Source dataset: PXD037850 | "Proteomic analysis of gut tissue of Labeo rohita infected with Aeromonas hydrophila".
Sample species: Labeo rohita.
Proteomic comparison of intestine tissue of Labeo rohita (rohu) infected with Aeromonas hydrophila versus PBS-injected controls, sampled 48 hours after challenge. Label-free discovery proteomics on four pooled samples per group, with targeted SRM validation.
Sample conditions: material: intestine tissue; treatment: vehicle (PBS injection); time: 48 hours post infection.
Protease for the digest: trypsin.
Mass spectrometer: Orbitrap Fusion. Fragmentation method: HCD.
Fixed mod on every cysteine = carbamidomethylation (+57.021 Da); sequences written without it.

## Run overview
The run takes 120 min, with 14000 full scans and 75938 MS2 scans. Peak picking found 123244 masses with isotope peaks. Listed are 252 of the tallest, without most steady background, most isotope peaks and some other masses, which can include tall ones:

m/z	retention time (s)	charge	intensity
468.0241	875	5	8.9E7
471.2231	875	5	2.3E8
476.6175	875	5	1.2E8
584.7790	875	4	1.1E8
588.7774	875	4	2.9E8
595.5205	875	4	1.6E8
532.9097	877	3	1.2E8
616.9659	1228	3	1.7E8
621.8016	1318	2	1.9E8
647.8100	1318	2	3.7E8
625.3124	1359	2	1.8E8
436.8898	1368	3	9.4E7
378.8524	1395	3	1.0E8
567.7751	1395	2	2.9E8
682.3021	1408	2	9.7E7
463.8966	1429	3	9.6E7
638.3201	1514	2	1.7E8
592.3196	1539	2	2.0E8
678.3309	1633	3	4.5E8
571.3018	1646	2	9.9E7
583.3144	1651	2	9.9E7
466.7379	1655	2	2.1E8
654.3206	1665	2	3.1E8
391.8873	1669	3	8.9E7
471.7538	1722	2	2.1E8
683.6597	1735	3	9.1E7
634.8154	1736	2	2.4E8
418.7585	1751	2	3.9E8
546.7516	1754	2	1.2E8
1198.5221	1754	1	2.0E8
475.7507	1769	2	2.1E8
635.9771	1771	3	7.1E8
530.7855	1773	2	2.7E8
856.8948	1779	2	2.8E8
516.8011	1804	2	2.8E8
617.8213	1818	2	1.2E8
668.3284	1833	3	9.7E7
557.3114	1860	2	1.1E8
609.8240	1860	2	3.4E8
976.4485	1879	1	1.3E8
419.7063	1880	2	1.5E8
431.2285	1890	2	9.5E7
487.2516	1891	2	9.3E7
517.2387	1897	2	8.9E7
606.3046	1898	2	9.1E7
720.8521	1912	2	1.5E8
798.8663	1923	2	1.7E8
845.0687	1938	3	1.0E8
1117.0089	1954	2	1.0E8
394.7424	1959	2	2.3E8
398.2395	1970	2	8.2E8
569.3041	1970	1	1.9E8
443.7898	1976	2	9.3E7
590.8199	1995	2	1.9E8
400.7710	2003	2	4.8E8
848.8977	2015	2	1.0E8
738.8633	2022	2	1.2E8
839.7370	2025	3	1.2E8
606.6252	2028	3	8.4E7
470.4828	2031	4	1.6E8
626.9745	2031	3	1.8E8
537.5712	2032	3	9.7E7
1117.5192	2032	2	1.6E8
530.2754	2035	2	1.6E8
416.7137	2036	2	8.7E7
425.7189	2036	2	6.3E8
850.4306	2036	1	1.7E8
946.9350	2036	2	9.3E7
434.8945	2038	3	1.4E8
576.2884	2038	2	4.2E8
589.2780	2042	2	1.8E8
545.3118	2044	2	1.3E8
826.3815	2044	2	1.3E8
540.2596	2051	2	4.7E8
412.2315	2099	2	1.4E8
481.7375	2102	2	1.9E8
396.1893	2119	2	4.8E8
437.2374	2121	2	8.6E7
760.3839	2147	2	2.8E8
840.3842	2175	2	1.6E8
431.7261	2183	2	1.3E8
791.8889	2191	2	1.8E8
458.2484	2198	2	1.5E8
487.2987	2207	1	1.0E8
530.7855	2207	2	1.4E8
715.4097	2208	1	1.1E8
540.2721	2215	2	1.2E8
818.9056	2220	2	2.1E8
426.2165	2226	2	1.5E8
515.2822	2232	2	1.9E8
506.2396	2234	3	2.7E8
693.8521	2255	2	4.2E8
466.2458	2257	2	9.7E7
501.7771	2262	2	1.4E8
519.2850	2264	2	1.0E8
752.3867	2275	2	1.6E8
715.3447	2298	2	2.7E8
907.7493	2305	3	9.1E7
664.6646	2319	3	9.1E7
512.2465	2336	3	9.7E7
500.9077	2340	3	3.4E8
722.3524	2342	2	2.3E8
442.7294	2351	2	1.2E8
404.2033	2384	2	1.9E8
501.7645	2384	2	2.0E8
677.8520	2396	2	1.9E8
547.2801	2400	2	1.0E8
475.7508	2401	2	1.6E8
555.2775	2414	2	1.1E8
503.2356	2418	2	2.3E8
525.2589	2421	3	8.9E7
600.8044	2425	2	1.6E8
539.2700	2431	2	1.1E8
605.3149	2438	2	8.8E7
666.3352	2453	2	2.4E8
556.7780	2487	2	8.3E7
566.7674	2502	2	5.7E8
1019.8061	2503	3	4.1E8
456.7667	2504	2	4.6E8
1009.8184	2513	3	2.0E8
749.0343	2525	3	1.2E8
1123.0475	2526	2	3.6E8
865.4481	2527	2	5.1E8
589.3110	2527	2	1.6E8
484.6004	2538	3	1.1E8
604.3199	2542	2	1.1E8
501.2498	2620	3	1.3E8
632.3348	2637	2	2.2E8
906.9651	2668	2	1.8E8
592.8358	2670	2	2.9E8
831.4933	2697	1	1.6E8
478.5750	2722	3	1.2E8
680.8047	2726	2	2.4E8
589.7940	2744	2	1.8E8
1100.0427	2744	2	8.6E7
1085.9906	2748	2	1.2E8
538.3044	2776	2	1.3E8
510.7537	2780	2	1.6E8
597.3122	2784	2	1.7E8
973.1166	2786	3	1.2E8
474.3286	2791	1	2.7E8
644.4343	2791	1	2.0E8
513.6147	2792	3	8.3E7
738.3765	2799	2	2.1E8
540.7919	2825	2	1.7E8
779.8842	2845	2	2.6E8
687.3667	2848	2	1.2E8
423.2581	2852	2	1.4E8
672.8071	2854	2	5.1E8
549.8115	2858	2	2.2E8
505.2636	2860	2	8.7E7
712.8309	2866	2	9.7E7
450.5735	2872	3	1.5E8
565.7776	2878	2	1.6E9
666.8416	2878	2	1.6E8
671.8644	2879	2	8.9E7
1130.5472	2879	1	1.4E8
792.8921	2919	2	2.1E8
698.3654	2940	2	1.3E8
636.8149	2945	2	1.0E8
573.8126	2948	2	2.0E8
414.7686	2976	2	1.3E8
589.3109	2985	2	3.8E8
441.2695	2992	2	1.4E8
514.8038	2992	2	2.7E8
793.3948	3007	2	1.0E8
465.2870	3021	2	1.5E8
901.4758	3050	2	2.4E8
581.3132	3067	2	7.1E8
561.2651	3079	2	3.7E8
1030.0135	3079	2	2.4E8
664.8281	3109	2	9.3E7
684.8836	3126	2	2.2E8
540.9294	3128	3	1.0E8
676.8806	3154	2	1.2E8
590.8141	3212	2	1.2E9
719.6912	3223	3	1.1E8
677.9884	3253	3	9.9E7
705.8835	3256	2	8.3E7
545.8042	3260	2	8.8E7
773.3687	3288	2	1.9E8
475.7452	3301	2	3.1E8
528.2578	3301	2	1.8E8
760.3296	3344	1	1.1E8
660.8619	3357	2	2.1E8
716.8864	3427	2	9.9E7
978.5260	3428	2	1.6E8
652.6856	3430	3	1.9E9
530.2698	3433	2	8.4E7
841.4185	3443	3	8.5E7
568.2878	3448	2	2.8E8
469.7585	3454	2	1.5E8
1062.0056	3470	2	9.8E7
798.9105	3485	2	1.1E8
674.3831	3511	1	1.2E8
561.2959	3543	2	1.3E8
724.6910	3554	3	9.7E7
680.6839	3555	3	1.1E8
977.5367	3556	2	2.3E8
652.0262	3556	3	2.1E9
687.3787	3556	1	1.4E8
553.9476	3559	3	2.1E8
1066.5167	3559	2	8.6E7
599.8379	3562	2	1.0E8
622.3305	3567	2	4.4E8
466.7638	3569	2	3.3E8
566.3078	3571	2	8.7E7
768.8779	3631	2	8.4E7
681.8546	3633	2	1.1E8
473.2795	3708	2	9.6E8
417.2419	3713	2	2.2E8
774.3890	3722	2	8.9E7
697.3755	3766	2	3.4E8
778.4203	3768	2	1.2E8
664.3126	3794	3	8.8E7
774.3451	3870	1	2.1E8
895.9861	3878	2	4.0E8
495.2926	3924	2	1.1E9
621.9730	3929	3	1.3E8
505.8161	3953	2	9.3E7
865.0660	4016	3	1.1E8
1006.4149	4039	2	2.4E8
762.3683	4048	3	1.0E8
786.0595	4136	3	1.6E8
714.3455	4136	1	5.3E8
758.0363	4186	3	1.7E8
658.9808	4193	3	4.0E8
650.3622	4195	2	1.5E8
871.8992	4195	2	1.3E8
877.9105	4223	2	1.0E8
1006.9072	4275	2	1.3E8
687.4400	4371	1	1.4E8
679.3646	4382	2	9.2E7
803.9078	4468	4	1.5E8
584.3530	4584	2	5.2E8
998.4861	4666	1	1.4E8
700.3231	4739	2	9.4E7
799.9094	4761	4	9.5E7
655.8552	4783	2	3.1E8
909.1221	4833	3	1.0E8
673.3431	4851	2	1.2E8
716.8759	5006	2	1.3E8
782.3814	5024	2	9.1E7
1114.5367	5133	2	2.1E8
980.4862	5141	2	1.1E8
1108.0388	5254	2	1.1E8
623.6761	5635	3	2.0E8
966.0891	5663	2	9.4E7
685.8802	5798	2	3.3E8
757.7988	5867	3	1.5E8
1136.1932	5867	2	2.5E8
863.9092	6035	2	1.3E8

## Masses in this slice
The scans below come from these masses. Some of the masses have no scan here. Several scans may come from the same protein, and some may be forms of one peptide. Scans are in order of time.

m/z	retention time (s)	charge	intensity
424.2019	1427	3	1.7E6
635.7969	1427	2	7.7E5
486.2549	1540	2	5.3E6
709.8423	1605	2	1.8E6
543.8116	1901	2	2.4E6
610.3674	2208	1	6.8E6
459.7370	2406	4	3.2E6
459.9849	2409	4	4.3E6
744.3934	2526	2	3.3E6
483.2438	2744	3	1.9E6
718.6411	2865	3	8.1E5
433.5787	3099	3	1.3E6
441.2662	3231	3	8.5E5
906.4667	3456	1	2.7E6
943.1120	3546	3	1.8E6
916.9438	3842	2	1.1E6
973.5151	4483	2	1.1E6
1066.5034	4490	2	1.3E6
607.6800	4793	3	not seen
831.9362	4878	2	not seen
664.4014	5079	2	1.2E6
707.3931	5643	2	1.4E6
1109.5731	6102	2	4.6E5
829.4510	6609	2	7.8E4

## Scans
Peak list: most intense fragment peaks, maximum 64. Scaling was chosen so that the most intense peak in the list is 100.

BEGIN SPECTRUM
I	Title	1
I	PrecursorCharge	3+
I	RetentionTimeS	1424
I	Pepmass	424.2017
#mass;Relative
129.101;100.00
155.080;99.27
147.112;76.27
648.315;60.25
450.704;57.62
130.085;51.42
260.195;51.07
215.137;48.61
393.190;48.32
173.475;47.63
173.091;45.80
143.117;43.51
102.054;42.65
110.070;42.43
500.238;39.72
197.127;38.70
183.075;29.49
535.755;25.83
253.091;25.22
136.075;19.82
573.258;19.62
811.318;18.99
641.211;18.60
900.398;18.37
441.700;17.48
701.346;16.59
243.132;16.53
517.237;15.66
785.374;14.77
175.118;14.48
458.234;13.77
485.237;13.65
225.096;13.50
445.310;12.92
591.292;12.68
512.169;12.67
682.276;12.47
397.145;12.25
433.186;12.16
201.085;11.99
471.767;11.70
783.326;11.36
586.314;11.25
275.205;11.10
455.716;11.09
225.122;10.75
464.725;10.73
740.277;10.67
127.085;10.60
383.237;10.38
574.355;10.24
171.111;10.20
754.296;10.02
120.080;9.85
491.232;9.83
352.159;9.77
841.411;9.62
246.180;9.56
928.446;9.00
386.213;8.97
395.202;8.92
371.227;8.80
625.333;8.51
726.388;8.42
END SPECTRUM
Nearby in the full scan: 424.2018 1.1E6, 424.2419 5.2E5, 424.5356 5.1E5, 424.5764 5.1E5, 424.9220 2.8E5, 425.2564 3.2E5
Leading candidate: EAAVDHGSDELK (99%)
Source protein: T-complex protein 1 subunit beta (ROHU_014811, A0A498MN50)
Ion assignments: a1 102.05, imm(H) 110.07, y1-H2O 129.10, y1-NH3 130.09, int(AV-CO) 143.12, y1 147.11, int(AV) 171.11, a2 173.09, b2-H2O 183.08, b2 201.09, int(EL-CO) 215.14, int(DH-CO) 225.10, int(EL-H2O) 225.12, int(EL) 243.13, int(DH) 253.09, y2 260.20, int(VDH) 352.16, y3-H2O 371.23, y7^2 393.19, int(DHGS) 397.15, y8-H2O^2 441.70, y8^2 450.70, y9-H2O^2 491.23, y9^2 500.24, y10^2 535.76, y5 591.29, y6 648.32, y7 785.37, y8 900.40

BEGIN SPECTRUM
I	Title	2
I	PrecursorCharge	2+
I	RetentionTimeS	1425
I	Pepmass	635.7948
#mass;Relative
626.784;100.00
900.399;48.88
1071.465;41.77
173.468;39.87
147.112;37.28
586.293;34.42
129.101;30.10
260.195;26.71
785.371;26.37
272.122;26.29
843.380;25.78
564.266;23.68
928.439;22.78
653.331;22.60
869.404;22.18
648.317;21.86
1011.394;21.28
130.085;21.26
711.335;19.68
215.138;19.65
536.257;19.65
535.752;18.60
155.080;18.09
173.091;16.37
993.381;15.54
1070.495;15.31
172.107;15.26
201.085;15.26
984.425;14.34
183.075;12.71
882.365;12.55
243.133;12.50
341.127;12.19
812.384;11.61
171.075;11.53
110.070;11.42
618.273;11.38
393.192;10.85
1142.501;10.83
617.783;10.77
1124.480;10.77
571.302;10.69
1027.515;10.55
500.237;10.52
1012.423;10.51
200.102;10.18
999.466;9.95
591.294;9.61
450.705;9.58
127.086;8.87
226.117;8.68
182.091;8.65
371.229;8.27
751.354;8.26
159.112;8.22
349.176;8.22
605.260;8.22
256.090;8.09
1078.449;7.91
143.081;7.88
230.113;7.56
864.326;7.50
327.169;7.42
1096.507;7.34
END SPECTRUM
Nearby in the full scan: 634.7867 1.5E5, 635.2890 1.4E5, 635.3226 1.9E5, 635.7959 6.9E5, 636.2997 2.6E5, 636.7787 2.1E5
The same neutral mass as scan 1, in a different charge state and at about the same time. The peaks in common include scan 1's y5, y6, y7, y7^2, y8, y8^2, y9^2 and y10^2.
Leading candidate: EAAVDHGSDELK (90%)
Source protein: T-complex protein 1 subunit beta (ROHU_014811, A0A498MN50)
Ion assignments: imm(H) 110.07, y1-H2O 129.10, y1-NH3 130.09, int(AA) 143.08, y1 147.11, a2 173.09, b2-H2O 183.08, b2 201.09, int(EL-CO) 215.14, int(EL) 243.13, y2 260.20, b3 272.12, y3-H2O 371.23, y7^2 393.19, y8^2 450.71, y9^2 500.24, y10^2 535.75, y10^2 iso1 536.26, y5 591.29, b6-H2O 605.26, parent-H2O^2 626.78, y6 648.32, y7 785.37, y8 900.40, b10-H2O 993.38, y9 999.47, b10 1011.39, y10 1070.50, b11 1124.48
Further peaks fit a co-eluting peptide: QASDGTFSQSSR/2 at m/z 635.79, with b2 200.10, y5 564.27, y6 711.34, y7 812.38, y8 869.40, y9 984.43, y10 1071.47, y11 1142.50

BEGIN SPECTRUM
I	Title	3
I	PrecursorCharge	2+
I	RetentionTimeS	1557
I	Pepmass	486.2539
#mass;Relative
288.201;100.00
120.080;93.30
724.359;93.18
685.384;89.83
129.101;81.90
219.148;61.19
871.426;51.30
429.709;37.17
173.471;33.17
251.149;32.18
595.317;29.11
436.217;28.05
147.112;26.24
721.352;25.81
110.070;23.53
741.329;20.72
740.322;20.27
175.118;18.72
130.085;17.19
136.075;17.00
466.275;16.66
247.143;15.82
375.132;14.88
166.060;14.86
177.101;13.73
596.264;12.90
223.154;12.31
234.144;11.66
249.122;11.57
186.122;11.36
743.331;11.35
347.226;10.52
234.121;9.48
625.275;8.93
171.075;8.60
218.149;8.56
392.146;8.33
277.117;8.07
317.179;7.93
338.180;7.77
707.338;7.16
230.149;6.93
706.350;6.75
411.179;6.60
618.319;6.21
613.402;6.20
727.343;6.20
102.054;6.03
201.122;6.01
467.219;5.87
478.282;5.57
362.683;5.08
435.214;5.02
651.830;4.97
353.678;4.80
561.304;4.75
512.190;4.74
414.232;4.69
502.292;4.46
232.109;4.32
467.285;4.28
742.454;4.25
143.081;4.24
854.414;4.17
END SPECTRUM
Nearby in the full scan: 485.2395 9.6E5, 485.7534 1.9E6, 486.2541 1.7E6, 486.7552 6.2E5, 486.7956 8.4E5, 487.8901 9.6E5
Leading candidate: LHCVDLSK (95%)
Source protein: Vitelline membrane outer layer 1-like protein (H4Q32_019813, A0ABQ8LP29)
Ion assignments: imm(H) 110.07, y1-H2O 129.10, y1-NH3 130.09, y1 147.11, a2 223.15, y2 234.14, b2 251.15, y3 347.23, b3 411.18, y7^2 429.71, b5 625.28, y6 721.35
Further peaks fit a co-eluting peptide: VFEEYRK/2 at m/z 485.75, with b2 247.14, y3 466.28, y4 595.32, y5 724.36, y6 871.43

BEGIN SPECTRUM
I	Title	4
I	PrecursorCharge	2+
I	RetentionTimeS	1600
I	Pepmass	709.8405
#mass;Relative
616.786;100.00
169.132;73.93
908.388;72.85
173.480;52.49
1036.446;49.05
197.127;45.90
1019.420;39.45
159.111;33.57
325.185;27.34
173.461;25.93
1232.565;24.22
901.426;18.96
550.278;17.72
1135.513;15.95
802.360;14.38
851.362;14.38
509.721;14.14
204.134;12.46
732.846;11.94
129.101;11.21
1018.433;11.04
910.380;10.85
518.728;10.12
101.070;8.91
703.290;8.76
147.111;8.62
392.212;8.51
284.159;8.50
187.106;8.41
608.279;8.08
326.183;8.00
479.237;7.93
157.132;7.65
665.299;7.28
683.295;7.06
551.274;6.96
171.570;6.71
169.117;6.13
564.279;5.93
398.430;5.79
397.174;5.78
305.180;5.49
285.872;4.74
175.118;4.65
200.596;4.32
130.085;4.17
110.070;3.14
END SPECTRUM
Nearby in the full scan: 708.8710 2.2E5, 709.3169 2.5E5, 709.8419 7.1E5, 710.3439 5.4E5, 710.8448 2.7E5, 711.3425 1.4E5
Leading candidate: SVPVQGGEDASSTGK (99%)
Source protein: Extended synaptotagmin-1-like protein (ROHU_020352, A0A498MXZ2)
Ion assignments: imm(Q) 101.07, y1-H2O 129.10, y1-NH3 130.09, y1 147.11, a2 159.11, int(VP-CO) 169.13, b2 187.11, int(VP) 197.13, y2 204.13, b3 284.16, y3 305.18, int(PVQ) 325.19, y4 392.21, y5 479.24, y11-H2O^2 509.72, y11^2 518.73, y6 550.28, b6-NH3 551.27, y13-NH3^2 608.28, y13^2 616.79, y7 665.30, y9 851.36, y10 908.39, y11-H2O 1018.43, y11-NH3 1019.42, y11 1036.45, y12 1135.51, y13 1232.57

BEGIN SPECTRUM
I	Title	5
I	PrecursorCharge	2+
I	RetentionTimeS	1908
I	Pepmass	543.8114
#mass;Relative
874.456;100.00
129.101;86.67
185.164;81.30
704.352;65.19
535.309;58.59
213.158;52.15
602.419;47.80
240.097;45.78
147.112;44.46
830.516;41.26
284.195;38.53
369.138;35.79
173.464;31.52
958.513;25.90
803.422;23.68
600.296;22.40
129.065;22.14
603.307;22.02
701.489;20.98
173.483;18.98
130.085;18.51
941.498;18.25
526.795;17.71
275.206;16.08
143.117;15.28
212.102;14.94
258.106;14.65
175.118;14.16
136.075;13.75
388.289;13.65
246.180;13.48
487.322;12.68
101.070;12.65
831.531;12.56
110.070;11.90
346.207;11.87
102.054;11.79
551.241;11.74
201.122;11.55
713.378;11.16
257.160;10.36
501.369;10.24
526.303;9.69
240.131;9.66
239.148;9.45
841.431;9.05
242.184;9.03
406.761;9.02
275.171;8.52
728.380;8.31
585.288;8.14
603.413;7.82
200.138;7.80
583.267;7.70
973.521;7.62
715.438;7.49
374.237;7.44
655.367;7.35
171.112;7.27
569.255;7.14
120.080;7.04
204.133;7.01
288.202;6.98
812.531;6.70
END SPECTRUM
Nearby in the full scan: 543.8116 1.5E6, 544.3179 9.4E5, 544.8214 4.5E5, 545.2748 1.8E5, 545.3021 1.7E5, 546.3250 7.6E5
Leading candidate: KQDIDIQVK (98%)
Source protein: Extended synaptotagmin-1-like protein (ROHU_020352, A0A498MXZ2)
Ion assignments: imm(Q) 101.07, y1-H2O 129.10, y1-NH3 130.09, y1 147.11, b2-H2O 239.15, b2-NH3 240.13, y2 246.18, b2 257.16, y3 374.24, y4 487.32, b5-NH3 583.27, b5 600.30, b6 713.38, y6 715.44, b7 841.43, y8-NH3 941.50, y8 958.51
Further peaks fit a co-eluting peptide: IVAVTGAEAQK/2 at m/z 543.81, with b2 213.16, y2 275.17, b3 284.20, y3 346.21, y6 603.31, y7 704.35, y8 803.42, y9 874.46, y10 973.52

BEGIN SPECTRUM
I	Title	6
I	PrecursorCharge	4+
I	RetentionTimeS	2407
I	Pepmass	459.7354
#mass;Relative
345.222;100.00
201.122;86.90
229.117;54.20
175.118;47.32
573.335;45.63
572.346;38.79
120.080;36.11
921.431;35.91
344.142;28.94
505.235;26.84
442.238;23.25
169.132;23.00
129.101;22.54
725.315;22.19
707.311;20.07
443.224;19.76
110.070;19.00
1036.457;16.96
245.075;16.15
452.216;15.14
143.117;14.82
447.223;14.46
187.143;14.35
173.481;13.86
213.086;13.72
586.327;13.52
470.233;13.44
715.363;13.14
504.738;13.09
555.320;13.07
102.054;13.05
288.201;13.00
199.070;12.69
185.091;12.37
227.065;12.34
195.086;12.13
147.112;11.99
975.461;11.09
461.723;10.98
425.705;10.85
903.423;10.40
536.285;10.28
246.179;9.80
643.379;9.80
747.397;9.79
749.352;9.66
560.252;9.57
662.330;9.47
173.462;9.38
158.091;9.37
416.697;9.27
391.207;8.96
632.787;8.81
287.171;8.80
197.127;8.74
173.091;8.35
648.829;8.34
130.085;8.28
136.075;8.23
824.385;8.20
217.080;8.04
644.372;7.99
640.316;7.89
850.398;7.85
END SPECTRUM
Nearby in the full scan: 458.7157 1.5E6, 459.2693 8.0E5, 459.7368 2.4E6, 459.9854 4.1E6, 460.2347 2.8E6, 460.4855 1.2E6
Leading candidate: VEDPVGHKDDTALNGIR (99%)
Source protein: Vitelline membrane outer layer 1-like protein (H4Q32_019813, A0ABQ8LP29)
Ion assignments: imm(E) 102.05, imm(H) 110.07, y1-NH3 158.09, y1 175.12, a2 201.12, b2 229.12, y2 288.20, b3 344.14, y3 345.22, int(PVGH) 391.21, y4-NH3 442.24, y5-NH3 555.32, y5 572.35, b12^2 632.79, y12-NH3^2 640.32, y6 643.38, y12^2 648.83

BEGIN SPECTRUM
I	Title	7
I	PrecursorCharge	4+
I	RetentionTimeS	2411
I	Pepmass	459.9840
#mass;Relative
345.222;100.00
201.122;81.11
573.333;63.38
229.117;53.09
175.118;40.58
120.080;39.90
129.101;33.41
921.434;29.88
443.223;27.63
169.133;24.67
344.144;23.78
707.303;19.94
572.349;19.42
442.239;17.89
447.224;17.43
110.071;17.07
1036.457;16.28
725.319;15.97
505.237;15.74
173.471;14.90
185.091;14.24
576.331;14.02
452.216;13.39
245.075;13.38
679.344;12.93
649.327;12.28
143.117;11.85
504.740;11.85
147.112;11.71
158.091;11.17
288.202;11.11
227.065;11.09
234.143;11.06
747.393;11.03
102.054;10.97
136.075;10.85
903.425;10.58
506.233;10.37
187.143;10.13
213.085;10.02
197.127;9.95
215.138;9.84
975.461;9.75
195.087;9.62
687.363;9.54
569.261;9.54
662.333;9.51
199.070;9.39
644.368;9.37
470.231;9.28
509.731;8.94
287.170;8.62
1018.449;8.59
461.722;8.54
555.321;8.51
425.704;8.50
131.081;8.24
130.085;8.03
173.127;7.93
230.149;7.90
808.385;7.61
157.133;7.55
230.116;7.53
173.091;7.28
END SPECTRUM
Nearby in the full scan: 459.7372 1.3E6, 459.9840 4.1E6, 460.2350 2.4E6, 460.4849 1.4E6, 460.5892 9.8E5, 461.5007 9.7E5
Relative to scan 6, this peptide measures about 0.99 Da heavier. The peaks in common include scan 6's b2, b3, y1, y2 and y3. Moved by the same mass, divided by the ion's charge: that scan's y5 to 573.33, y6 to 644.37, y12^2 to 649.33.
Leading candidate: VEDPVGHKDDTALN(deam)GIR (98%)
Source protein: Vitelline membrane outer layer 1-like protein (H4Q32_019813, A0ABQ8LP29)
Ion assignments: imm(E) 102.05, imm(H) 110.07, y1-NH3 158.09, int(PV-CO) 169.13, int(TA) 173.09, y1 175.12, int(DP-CO) 185.09, int(GH) 195.09, int(PV) 197.13, a2 201.12, int(DP) 213.09, int(ED-H2O) 227.07, b2 229.12, int(ED) 245.08, y5^2 287.17, y2 288.20, b3 344.14, y3 345.22, y4-H2O 442.24, y4-NH3 443.22, y5 573.33, y6 644.37, y12^2 649.33, y14^2 747.39, y9 975.46

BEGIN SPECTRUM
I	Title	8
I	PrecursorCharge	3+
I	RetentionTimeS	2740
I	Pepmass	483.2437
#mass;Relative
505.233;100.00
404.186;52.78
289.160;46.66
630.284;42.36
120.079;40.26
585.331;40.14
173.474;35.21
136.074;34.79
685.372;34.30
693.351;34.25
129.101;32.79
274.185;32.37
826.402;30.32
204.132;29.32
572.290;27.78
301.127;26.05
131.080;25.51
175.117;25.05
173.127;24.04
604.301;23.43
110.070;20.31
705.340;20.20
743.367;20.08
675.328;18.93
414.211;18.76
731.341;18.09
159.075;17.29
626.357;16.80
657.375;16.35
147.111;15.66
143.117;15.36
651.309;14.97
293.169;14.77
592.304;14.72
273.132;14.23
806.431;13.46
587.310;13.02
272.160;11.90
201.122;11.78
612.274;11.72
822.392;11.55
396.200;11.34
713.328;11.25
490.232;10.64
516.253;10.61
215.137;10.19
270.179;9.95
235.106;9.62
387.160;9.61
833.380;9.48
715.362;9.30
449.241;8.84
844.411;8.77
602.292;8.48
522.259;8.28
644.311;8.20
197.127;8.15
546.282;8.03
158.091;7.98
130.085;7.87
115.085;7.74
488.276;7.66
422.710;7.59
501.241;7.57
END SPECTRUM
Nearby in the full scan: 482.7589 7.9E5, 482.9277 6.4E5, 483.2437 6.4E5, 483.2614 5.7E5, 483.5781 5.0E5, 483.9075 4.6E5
Leading candidate: HYISELTVTN(deam)GGR (99%)
Source protein: Vitelline membrane outer layer 1-like protein (H4Q32_019813, A0ABQ8LP29)
Ion assignments: imm(H) 110.07, imm(Y) 136.07, y1-NH3 158.09, int(IS-CO) 173.13, y1 175.12, int(LT-H2O) 197.13, int(IS) 201.12, int(LT) 215.14, a2 273.13, y3 289.16, b2 301.13, y4-NH3 387.16, b3-H2O 396.20, y4 404.19, b3 414.21, b7^2 422.71, b4 501.24, y5 505.23, a5 602.29, y6 604.30, b5-H2O 612.27, b5 630.28, y7 705.34, b6 743.37, b7-H2O 826.40, b7 844.41

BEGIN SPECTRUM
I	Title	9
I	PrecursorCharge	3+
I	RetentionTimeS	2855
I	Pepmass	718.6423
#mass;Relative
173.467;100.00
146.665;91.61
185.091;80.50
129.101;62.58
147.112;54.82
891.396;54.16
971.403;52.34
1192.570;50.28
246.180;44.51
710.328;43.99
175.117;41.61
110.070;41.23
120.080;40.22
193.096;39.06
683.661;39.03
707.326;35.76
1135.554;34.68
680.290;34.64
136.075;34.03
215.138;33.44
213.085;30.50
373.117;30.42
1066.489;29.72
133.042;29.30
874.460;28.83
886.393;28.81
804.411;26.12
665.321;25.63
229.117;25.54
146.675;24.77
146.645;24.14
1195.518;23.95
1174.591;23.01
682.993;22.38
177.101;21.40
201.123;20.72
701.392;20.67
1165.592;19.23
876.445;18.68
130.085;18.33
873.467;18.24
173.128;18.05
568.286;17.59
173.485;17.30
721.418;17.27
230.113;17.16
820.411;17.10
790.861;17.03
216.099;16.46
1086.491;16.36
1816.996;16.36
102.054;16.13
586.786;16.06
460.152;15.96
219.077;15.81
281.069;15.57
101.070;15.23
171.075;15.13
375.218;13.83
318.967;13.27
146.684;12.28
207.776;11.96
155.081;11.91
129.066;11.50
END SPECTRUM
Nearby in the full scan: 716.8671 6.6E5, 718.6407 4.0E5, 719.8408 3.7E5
Leading candidate: DPCSDSYHGPYANSEVEVK (99%)
Source protein: Carboxypeptidase A2 (H4Q32_018520, A0ABQ8LDF9)
Ion assignments: imm(E) 102.05, imm(H) 110.07, y1-H2O 129.10, y1-NH3 130.09, imm(C(cam)) 133.04, imm(Y) 136.08, y1 147.11, a2 185.09, b2 213.09, y2 246.18, b3 373.12, y3 375.22, b4 460.15, y10^2 568.29, y12^2 665.32, y18^3 680.29, y7 804.41, y16^2 891.40, y17^2 971.40, y10 1135.55, y11-H2O 1174.59, y11 1192.57

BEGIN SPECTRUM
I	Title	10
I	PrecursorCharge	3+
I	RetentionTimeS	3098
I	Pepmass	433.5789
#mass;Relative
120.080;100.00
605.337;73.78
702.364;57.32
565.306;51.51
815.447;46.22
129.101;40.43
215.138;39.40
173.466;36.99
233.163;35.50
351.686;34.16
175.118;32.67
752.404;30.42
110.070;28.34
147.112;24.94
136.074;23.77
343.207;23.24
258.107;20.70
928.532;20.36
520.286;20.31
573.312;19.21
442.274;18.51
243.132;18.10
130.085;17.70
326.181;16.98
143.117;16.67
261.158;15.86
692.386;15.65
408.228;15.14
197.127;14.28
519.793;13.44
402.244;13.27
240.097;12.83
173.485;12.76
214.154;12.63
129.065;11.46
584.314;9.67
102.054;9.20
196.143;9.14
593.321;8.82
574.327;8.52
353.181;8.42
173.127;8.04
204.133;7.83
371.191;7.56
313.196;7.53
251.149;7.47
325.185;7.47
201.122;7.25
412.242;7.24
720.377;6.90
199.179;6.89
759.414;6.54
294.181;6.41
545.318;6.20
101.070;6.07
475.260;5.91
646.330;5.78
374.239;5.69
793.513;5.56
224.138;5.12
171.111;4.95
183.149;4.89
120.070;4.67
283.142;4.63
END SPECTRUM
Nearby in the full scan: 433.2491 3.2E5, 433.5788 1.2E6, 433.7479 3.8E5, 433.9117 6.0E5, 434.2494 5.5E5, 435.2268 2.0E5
Leading candidate: LEQILHYNIR (99%)
Source protein: Extended synaptotagmin-1-like protein (ROHU_020352, A0A498MXZ2)
Ion assignments: imm(Q) 101.07, imm(E) 102.05, imm(H) 110.07, imm(Y) 136.07, y1 175.12, a2 215.14, b2 243.13, y5^2 351.69, b3-H2O 353.18, b3 371.19, y3 402.24, y6^2 408.23, y8-NH3^2 520.29, y4 565.31, y9-H2O^2 584.31, y9^2 593.32, y5 702.36, y6 815.45, y7 928.53
Further peaks fit a co-eluting peptide: IFYVPAR/2 at m/z 433.25, with b2 261.16, y3 343.21, y4 442.27, y5 605.34, y6 752.40

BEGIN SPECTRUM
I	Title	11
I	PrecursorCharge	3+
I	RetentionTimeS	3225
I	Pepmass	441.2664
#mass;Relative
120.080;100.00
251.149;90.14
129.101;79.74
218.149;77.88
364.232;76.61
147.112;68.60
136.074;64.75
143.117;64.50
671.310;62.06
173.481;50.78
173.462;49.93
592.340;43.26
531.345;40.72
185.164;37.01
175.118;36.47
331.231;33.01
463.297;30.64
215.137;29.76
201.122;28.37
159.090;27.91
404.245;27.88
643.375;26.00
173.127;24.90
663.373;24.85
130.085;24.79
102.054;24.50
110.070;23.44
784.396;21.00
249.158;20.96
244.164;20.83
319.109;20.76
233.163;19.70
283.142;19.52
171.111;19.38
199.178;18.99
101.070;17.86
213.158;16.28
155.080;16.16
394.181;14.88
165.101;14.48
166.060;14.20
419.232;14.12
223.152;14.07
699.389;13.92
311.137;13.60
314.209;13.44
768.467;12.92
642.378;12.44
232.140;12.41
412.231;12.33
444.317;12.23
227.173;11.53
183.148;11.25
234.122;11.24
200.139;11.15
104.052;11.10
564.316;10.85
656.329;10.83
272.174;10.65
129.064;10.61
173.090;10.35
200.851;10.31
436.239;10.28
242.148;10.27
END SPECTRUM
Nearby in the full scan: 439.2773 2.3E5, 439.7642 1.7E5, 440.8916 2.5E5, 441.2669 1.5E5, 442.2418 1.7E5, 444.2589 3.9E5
Leading candidate: IHLVEAQSLIAK (99%)
Source protein: Extended synaptotagmin-1-like protein (ROHU_020352, A0A498MXZ2)
Ion assignments: imm(Q) 101.07, imm(E) 102.05, imm(H) 110.07, y1-H2O 129.10, y1-NH3 130.09, y1 147.11, y2-H2O 200.14, y2-NH3 201.12, y2 218.15, a2 223.15, b2 251.15, y3-NH3 314.21, y3 331.23, b3 364.23, y4 444.32, b4 463.30, y5 531.35, b5 592.34, y6-NH3 642.38, b6 663.37

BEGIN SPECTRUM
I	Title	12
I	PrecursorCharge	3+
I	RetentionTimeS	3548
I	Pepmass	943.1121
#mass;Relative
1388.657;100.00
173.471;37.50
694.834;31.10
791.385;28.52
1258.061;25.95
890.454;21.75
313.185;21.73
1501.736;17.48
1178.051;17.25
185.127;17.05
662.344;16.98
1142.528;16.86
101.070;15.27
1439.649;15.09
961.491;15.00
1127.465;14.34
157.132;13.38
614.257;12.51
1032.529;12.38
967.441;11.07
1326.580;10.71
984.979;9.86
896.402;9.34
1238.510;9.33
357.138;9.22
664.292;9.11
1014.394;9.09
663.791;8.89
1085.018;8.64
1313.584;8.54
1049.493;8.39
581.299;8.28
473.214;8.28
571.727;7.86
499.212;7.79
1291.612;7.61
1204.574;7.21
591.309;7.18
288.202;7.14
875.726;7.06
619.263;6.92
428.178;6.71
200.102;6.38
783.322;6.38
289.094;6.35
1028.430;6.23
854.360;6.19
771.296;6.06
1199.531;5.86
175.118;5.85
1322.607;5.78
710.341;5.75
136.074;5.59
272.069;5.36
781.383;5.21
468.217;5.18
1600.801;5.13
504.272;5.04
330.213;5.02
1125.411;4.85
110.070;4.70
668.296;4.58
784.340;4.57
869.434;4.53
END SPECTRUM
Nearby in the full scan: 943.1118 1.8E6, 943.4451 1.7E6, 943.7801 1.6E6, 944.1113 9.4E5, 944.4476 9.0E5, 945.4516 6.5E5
Leading candidate: LAQCADAEGSSHVIPSGDAAVEASSELR (99%)
Source protein: Extended synaptotagmin-1-like protein (ROHU_020352, A0A498MXZ2)
Ion assignments: imm(Q) 101.07, imm(H) 110.07, a2 157.13, y1 175.12, b2 185.13, int(AQ) 200.10, y2 288.20, int(QC) 289.09, b3 313.19, int(PSGD) 357.14, int(PSGDA) 428.18, b4 473.21, int(PSGDAA) 499.21, y4 504.27, y5 591.31, b12^2 614.26, y6 662.34, b13^2 663.79, b13^2 iso1 664.29, y14^2 694.83, y7 791.39, y17^2 869.43, y8 890.45, y9 961.49, y20^2 984.98, y10 1032.53, y21^2 1049.49, y22^2 1085.02, y23^2 1142.53, y24^2 1178.05, y12 1204.57, y25^2 1258.06, y13 1291.61, y26-NH3^2 1313.58, b13 1326.58, y14 1388.66, b14 1439.65, y15 1501.74, y16 1600.80

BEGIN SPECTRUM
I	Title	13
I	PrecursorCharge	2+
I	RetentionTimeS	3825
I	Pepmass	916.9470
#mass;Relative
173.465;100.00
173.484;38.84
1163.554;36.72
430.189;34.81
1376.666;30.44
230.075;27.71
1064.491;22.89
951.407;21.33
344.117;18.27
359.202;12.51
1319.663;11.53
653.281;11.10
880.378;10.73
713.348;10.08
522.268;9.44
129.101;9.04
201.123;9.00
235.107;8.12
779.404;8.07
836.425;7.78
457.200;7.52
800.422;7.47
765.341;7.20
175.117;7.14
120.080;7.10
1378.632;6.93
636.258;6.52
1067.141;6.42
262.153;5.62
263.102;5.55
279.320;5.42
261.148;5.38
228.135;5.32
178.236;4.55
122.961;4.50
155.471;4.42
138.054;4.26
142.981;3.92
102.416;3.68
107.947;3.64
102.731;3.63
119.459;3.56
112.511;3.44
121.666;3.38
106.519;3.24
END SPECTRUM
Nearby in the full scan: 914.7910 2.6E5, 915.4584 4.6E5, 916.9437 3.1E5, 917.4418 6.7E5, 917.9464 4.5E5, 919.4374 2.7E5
Leading candidate: NDNLGGVVIADNEYPSR (99%)
Source protein: Synaptobrevin-like protein (ROHU_012832, A0A498N3I9)
Ion assignments: y1 175.12, b2 230.08, y2 262.15, b3 344.12, y3 359.20, b4 457.20, y4 522.27, b7-NH3 653.28, y6 765.34, y7 880.38, y8 951.41, y9 1064.49, y10 1163.55, y12 1319.66, y13 1376.67

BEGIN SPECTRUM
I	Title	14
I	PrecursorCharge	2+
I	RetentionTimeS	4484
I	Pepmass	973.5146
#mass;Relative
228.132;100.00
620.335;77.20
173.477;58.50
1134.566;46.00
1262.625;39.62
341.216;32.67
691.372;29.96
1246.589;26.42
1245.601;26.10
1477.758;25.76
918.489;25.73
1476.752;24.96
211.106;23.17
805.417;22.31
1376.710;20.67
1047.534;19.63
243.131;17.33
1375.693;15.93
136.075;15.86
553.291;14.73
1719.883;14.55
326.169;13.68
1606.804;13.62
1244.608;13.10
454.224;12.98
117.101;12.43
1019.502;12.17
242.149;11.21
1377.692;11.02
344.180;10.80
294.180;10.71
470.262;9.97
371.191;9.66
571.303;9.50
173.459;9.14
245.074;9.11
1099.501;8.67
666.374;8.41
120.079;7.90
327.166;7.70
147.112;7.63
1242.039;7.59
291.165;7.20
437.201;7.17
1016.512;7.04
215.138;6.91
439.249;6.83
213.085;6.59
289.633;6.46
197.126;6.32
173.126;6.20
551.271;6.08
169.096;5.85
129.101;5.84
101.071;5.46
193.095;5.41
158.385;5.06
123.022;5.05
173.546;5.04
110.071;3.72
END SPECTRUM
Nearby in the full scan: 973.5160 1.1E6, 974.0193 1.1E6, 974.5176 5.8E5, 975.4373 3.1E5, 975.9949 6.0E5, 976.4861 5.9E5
Leading candidate: VQLETIQSELNAPTQFK (99%)
Source protein: Nucleoporin p54 isoform X1 (ROHU_036945, A0A498MHI9)
Ion assignments: imm(Q) 101.07, imm(F) 120.08, y1-H2O 129.10, y1 147.11, int(AP) 169.10, int(TI-H2O) 197.13, b2-NH3 211.11, int(TI) 215.14, b2 228.13, int(QL) 242.15, int(LE) 243.13, y2 294.18, int(LET-H2O) 326.17, int(PTQ) 327.17, b3 341.22, int(LET) 344.18, int(QLE) 371.19, b4 470.26, b5-H2O 553.29, b5 571.30, y5 620.34, b6-H2O 666.37, y6 691.37, y7 805.42, y8 918.49, y9 1047.53, y10 1134.57, y11-H2O 1244.61, y11-NH3 1245.60, y11 1262.63, y12 1375.69, y13 1476.75, y13 iso1 1477.76

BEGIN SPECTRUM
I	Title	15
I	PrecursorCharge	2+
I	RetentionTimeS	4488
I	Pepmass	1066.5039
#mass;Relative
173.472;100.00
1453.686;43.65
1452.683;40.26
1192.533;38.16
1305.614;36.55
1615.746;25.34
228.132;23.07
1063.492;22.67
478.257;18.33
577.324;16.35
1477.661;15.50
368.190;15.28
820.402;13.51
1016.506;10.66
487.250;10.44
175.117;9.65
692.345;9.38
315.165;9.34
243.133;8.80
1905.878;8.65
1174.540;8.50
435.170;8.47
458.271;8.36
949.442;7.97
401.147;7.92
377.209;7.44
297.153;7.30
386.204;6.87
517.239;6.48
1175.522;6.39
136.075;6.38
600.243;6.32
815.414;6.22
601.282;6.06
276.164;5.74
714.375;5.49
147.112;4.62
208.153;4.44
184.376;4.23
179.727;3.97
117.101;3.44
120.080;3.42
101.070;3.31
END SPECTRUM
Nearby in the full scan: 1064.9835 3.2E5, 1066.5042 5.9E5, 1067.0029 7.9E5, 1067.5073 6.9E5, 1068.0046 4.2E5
Leading candidate: VQSAMYFLENEQDVTTTR (99%)
Source protein: Extended synaptotagmin-1-like protein (ROHU_020352, A0A498MXZ2)
Ion assignments: imm(Q) 101.07, imm(F) 120.08, imm(Y) 136.08, y1 175.12, b2 228.13, int(LE) 243.13, y2 276.16, b3-H2O 297.15, b3 315.17, b4-H2O 368.19, y3 377.21, b4 386.20, y4 478.26, b5 517.24, y5 577.32, y6 692.35, y7 820.40, y8 949.44, y9 1063.49, y10 1192.53, y11 1305.61, y12 1452.68, y12 iso1 1453.69, y13 1615.75

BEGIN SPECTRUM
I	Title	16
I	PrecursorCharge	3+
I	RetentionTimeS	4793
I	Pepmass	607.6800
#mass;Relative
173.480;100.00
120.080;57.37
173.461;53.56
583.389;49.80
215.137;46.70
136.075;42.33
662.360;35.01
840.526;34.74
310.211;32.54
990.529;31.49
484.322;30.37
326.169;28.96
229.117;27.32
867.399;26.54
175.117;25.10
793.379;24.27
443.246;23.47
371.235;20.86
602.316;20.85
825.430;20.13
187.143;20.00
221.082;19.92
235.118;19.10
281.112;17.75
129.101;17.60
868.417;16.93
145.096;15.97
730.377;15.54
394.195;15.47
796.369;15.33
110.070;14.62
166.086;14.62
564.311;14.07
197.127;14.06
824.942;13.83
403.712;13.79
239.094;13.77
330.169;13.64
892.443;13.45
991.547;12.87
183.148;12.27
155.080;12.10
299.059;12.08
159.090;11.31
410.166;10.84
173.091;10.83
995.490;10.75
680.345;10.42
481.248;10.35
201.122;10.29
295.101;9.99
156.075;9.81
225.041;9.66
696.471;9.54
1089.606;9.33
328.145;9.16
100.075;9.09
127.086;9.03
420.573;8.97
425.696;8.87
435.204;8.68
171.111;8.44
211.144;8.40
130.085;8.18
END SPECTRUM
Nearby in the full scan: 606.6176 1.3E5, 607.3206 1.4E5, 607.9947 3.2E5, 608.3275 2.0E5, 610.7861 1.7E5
Leading candidate: LSHSWGQALGSLVLPVR isolated at M+1 (99%)
Source protein: Extended synaptotagmin-1-like protein (ROHU_020352, A0A498MXZ2)
Ion assignments: imm(H) 110.07, imm(W) 159.09, y1 175.12, b2 201.12, int(VLP) 310.21, y3 371.24, b8-NH3^2 425.70, y4 484.32, y5 583.39, y6 696.47, b7 796.37, y8 840.53, b8 867.40

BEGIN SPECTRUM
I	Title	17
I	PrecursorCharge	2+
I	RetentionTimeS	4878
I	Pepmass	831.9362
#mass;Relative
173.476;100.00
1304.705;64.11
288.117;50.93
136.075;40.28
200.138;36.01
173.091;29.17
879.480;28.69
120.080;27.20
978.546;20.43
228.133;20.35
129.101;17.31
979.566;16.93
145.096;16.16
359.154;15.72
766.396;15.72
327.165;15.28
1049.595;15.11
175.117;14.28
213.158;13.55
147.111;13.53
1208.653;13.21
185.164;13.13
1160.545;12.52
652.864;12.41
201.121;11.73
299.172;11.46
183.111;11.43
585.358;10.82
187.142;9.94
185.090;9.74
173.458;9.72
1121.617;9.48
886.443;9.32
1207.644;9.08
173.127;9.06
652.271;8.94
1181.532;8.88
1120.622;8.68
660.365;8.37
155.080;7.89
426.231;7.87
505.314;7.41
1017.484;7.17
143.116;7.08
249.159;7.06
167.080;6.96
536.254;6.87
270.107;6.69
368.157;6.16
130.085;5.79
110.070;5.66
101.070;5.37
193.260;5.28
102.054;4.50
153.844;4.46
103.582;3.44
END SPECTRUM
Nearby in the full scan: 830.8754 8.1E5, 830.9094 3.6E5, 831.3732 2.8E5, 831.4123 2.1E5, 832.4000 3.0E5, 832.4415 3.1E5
Leading candidate: TADAPSAAVLTVYLDR (99%)
Source protein: Extended synaptotagmin-1-like protein (ROHU_020352, A0A498MXZ2)
Ion assignments: imm(Y) 136.08, a2 145.10, b2-H2O 155.08, b2 173.09, y1 175.12, b3-H2O 270.11, b3 288.12, int(APSA) 327.17, b4 359.15, int(PSAAV) 426.23, y12^2 652.86, y6 766.40, y7 879.48, y8 978.55, y9 1049.60, y10 1120.62, y10 iso1 1121.62, y11 1207.64, y11 iso1 1208.65, y12 1304.71

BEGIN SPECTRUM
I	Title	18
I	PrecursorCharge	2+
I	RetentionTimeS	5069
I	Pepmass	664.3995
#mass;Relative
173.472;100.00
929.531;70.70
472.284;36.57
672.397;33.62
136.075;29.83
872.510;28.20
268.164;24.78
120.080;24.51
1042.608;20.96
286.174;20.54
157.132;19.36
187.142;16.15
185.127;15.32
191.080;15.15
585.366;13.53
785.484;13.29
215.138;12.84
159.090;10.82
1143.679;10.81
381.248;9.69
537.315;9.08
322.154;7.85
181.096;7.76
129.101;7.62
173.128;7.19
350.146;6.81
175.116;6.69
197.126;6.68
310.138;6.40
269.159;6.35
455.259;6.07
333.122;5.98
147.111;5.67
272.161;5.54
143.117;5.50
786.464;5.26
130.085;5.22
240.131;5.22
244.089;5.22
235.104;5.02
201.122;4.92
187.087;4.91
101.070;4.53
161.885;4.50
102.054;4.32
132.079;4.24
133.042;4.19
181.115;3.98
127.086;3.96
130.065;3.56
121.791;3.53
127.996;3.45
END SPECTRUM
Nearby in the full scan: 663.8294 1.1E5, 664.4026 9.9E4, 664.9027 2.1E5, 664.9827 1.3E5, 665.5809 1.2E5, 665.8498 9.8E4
Leading candidate: ALTLGSLSIPLSR (99%)
Source protein: Extended synaptotagmin-1-like protein (ROHU_020352, A0A498MXZ2)
Ion assignments: a2 157.13, int(SL-CO) 173.13, y1 175.12, b2 185.13, int(LT-CO) 187.14, int(LT-H2O) 197.13, int(SL) 201.12, int(LT) 215.14, b3-H2O 268.16, b3 286.17, b4-H2O 381.25, y4-NH3 455.26, y4 472.28, y5 585.37, y6 672.40, y7 785.48, y8 872.51, y9 929.53, y10 1042.61, y11 1143.68

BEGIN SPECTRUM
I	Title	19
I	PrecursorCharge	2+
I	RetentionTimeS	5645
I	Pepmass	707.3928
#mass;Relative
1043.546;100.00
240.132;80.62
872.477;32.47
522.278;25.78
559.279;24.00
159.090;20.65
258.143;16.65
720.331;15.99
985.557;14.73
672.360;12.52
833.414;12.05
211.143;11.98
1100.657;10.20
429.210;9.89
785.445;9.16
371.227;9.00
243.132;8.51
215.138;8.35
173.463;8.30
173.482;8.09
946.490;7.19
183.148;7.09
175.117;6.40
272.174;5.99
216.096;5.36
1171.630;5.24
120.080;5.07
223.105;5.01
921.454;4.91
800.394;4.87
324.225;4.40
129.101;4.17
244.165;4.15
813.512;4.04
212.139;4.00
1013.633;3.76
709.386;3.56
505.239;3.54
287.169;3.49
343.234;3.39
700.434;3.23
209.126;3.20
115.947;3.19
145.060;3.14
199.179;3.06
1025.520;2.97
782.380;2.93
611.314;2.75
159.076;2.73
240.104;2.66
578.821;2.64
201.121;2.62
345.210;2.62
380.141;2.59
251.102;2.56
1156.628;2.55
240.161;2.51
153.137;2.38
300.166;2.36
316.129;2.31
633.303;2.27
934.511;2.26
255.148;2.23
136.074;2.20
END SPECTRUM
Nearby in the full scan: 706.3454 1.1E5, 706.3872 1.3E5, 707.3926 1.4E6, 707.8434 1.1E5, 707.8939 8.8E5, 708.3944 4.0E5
Leading candidate: LEWLSLLPSAER (99%)
Source protein: Extended synaptotagmin-1-like protein (ROHU_020352, A0A498MXZ2)
Ion assignments: imm(W) 159.09, y1 175.12, a2 215.14, b2 243.13, int(LLP) 324.23, b3 429.21, y5 559.28, b5-H2O 611.31, y6 672.36, y7 785.45, y8 872.48, y9 985.56, y10 1171.63

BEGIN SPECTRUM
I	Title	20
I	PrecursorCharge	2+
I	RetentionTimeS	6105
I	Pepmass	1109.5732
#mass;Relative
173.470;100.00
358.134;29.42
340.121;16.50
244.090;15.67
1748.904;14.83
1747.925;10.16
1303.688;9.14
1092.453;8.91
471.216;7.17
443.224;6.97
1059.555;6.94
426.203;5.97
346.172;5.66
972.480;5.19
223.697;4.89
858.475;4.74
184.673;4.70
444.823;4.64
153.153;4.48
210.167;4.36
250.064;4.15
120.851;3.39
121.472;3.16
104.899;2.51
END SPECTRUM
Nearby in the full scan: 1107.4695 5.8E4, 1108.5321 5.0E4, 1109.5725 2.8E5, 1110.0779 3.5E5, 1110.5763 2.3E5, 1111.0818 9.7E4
Leading candidate: ENNIPFTVMISNVQELLEK (90%)
Source protein: Carboxypeptidase A2 (H4Q32_018520, A0ABQ8LDF9)
Ion assignments: b2 244.09, b3-H2O 340.12, int(PFT) 346.17, b3 358.13, a4 443.22, b4 471.22, y7 858.48, y9 1059.56, y11 1303.69, y15 1747.93

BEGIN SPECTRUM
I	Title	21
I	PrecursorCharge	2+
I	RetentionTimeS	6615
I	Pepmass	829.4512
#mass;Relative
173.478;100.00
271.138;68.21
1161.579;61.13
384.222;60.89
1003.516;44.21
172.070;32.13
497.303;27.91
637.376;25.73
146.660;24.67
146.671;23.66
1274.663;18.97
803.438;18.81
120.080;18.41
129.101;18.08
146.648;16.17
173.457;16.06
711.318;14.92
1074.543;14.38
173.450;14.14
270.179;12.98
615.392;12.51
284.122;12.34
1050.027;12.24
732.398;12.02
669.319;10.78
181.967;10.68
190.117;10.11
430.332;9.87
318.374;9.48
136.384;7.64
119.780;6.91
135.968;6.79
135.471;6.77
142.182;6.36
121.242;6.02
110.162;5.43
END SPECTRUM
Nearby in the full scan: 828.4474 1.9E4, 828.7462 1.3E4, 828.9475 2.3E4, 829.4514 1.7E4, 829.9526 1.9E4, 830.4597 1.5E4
Leading candidate: (carb)-QVLLSAAEAAEMILR (90%)
Source protein: T-complex protein 1 subunit beta (ROHU_014811, A0A498MN50)
Ion assignments: b1 172.07, b2 271.14, b3 384.22, b4 497.30, y6 732.40, y7 803.44, y9 1003.52, y10 1074.54, y11 1161.58, y12 1274.66

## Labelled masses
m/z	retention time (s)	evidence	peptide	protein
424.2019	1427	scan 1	EAAVDHGSDELK	T-complex protein 1 subunit beta (A0A498MN50)
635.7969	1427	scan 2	EAAVDHGSDELK	T-complex protein 1 subunit beta (A0A498MN50)
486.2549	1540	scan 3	LHCVDLSK	Vitelline membrane outer layer 1-like protein (A0ABQ8LP29)
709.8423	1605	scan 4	SVPVQGGEDASSTGK	Extended synaptotagmin-1-like protein (A0A498MXZ2)
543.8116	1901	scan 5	KQDIDIQVK	Extended synaptotagmin-1-like protein (A0A498MXZ2)
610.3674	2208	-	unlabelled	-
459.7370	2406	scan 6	VEDPVGHKDDTALNGIR	Vitelline membrane outer layer 1-like protein (A0ABQ8LP29)
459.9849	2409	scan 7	VEDPVGHKDDTALN(deam)GIR	Vitelline membrane outer layer 1-like protein (A0ABQ8LP29)
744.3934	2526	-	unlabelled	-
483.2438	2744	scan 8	HYISELTVTN(deam)GGR	Vitelline membrane outer layer 1-like protein (A0ABQ8LP29)
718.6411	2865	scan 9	DPCSDSYHGPYANSEVEVK	Carboxypeptidase A2 (A0ABQ8LDF9)
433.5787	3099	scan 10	LEQILHYNIR	Extended synaptotagmin-1-like protein (A0A498MXZ2)
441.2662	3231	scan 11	IHLVEAQSLIAK	Extended synaptotagmin-1-like protein (A0A498MXZ2)
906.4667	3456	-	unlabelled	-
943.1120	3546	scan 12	LAQCADAEGSSHVIPSGDAAVEASSELR	Extended synaptotagmin-1-like protein (A0A498MXZ2)
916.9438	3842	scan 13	NDNLGGVVIADNEYPSR	Synaptobrevin-like protein (A0A498N3I9)
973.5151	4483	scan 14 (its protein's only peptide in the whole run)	VQLETIQSELNAPTQFK	Nucleoporin p54 isoform X1 (A0A498MHI9) (rests on one peptide)
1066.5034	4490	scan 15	VQSAMYFLENEQDVTTTR	Extended synaptotagmin-1-like protein (A0A498MXZ2)
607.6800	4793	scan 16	LSHSWGQALGSLVLPVR isolated at M+1	Extended synaptotagmin-1-like protein (A0A498MXZ2)
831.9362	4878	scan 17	TADAPSAAVLTVYLDR	Extended synaptotagmin-1-like protein (A0A498MXZ2)
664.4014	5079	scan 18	ALTLGSLSIPLSR	Extended synaptotagmin-1-like protein (A0A498MXZ2)
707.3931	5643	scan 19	LEWLSLLPSAER	Extended synaptotagmin-1-like protein (A0A498MXZ2)
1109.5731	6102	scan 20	ENNIPFTVMISNVQELLEK	Carboxypeptidase A2 (A0ABQ8LDF9)
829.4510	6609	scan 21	(carb)-QVLLSAAEAAEMILR	T-complex protein 1 subunit beta (A0A498MN50)

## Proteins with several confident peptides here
- Scans 1, 2 and 21: 2 peptides of T-complex protein 1 subunit beta (ROHU_014811, A0A498MN50). These scans cover residues 140-151 and 499-513 of its 532 residues.
- Scans 3, 6, 7 and 8: 3 peptides of Vitelline membrane outer layer 1-like protein (H4Q32_019813, A0ABQ8LP29). These scans cover residues 667-679 and 702-726 of its 1374 residues.
- Scans 4, 5, 10, 11, 12, 15, 16, 17, 18 and 19: 10 peptides of Extended synaptotagmin-1-like protein (ROHU_020352, A0A498MXZ2). These scans cover residues 86-103, 385-396, 413-428, 480-488, 493-505, 594-605, 720-729, 755-771, 809-836 and 839-853 of its 981 residues.
- Scans 9 and 20: 2 peptides of Carboxypeptidase A2 (H4Q32_018520, A0ABQ8LDF9). These scans cover residues 881-899 and 1063-1081 of its 1182 residues.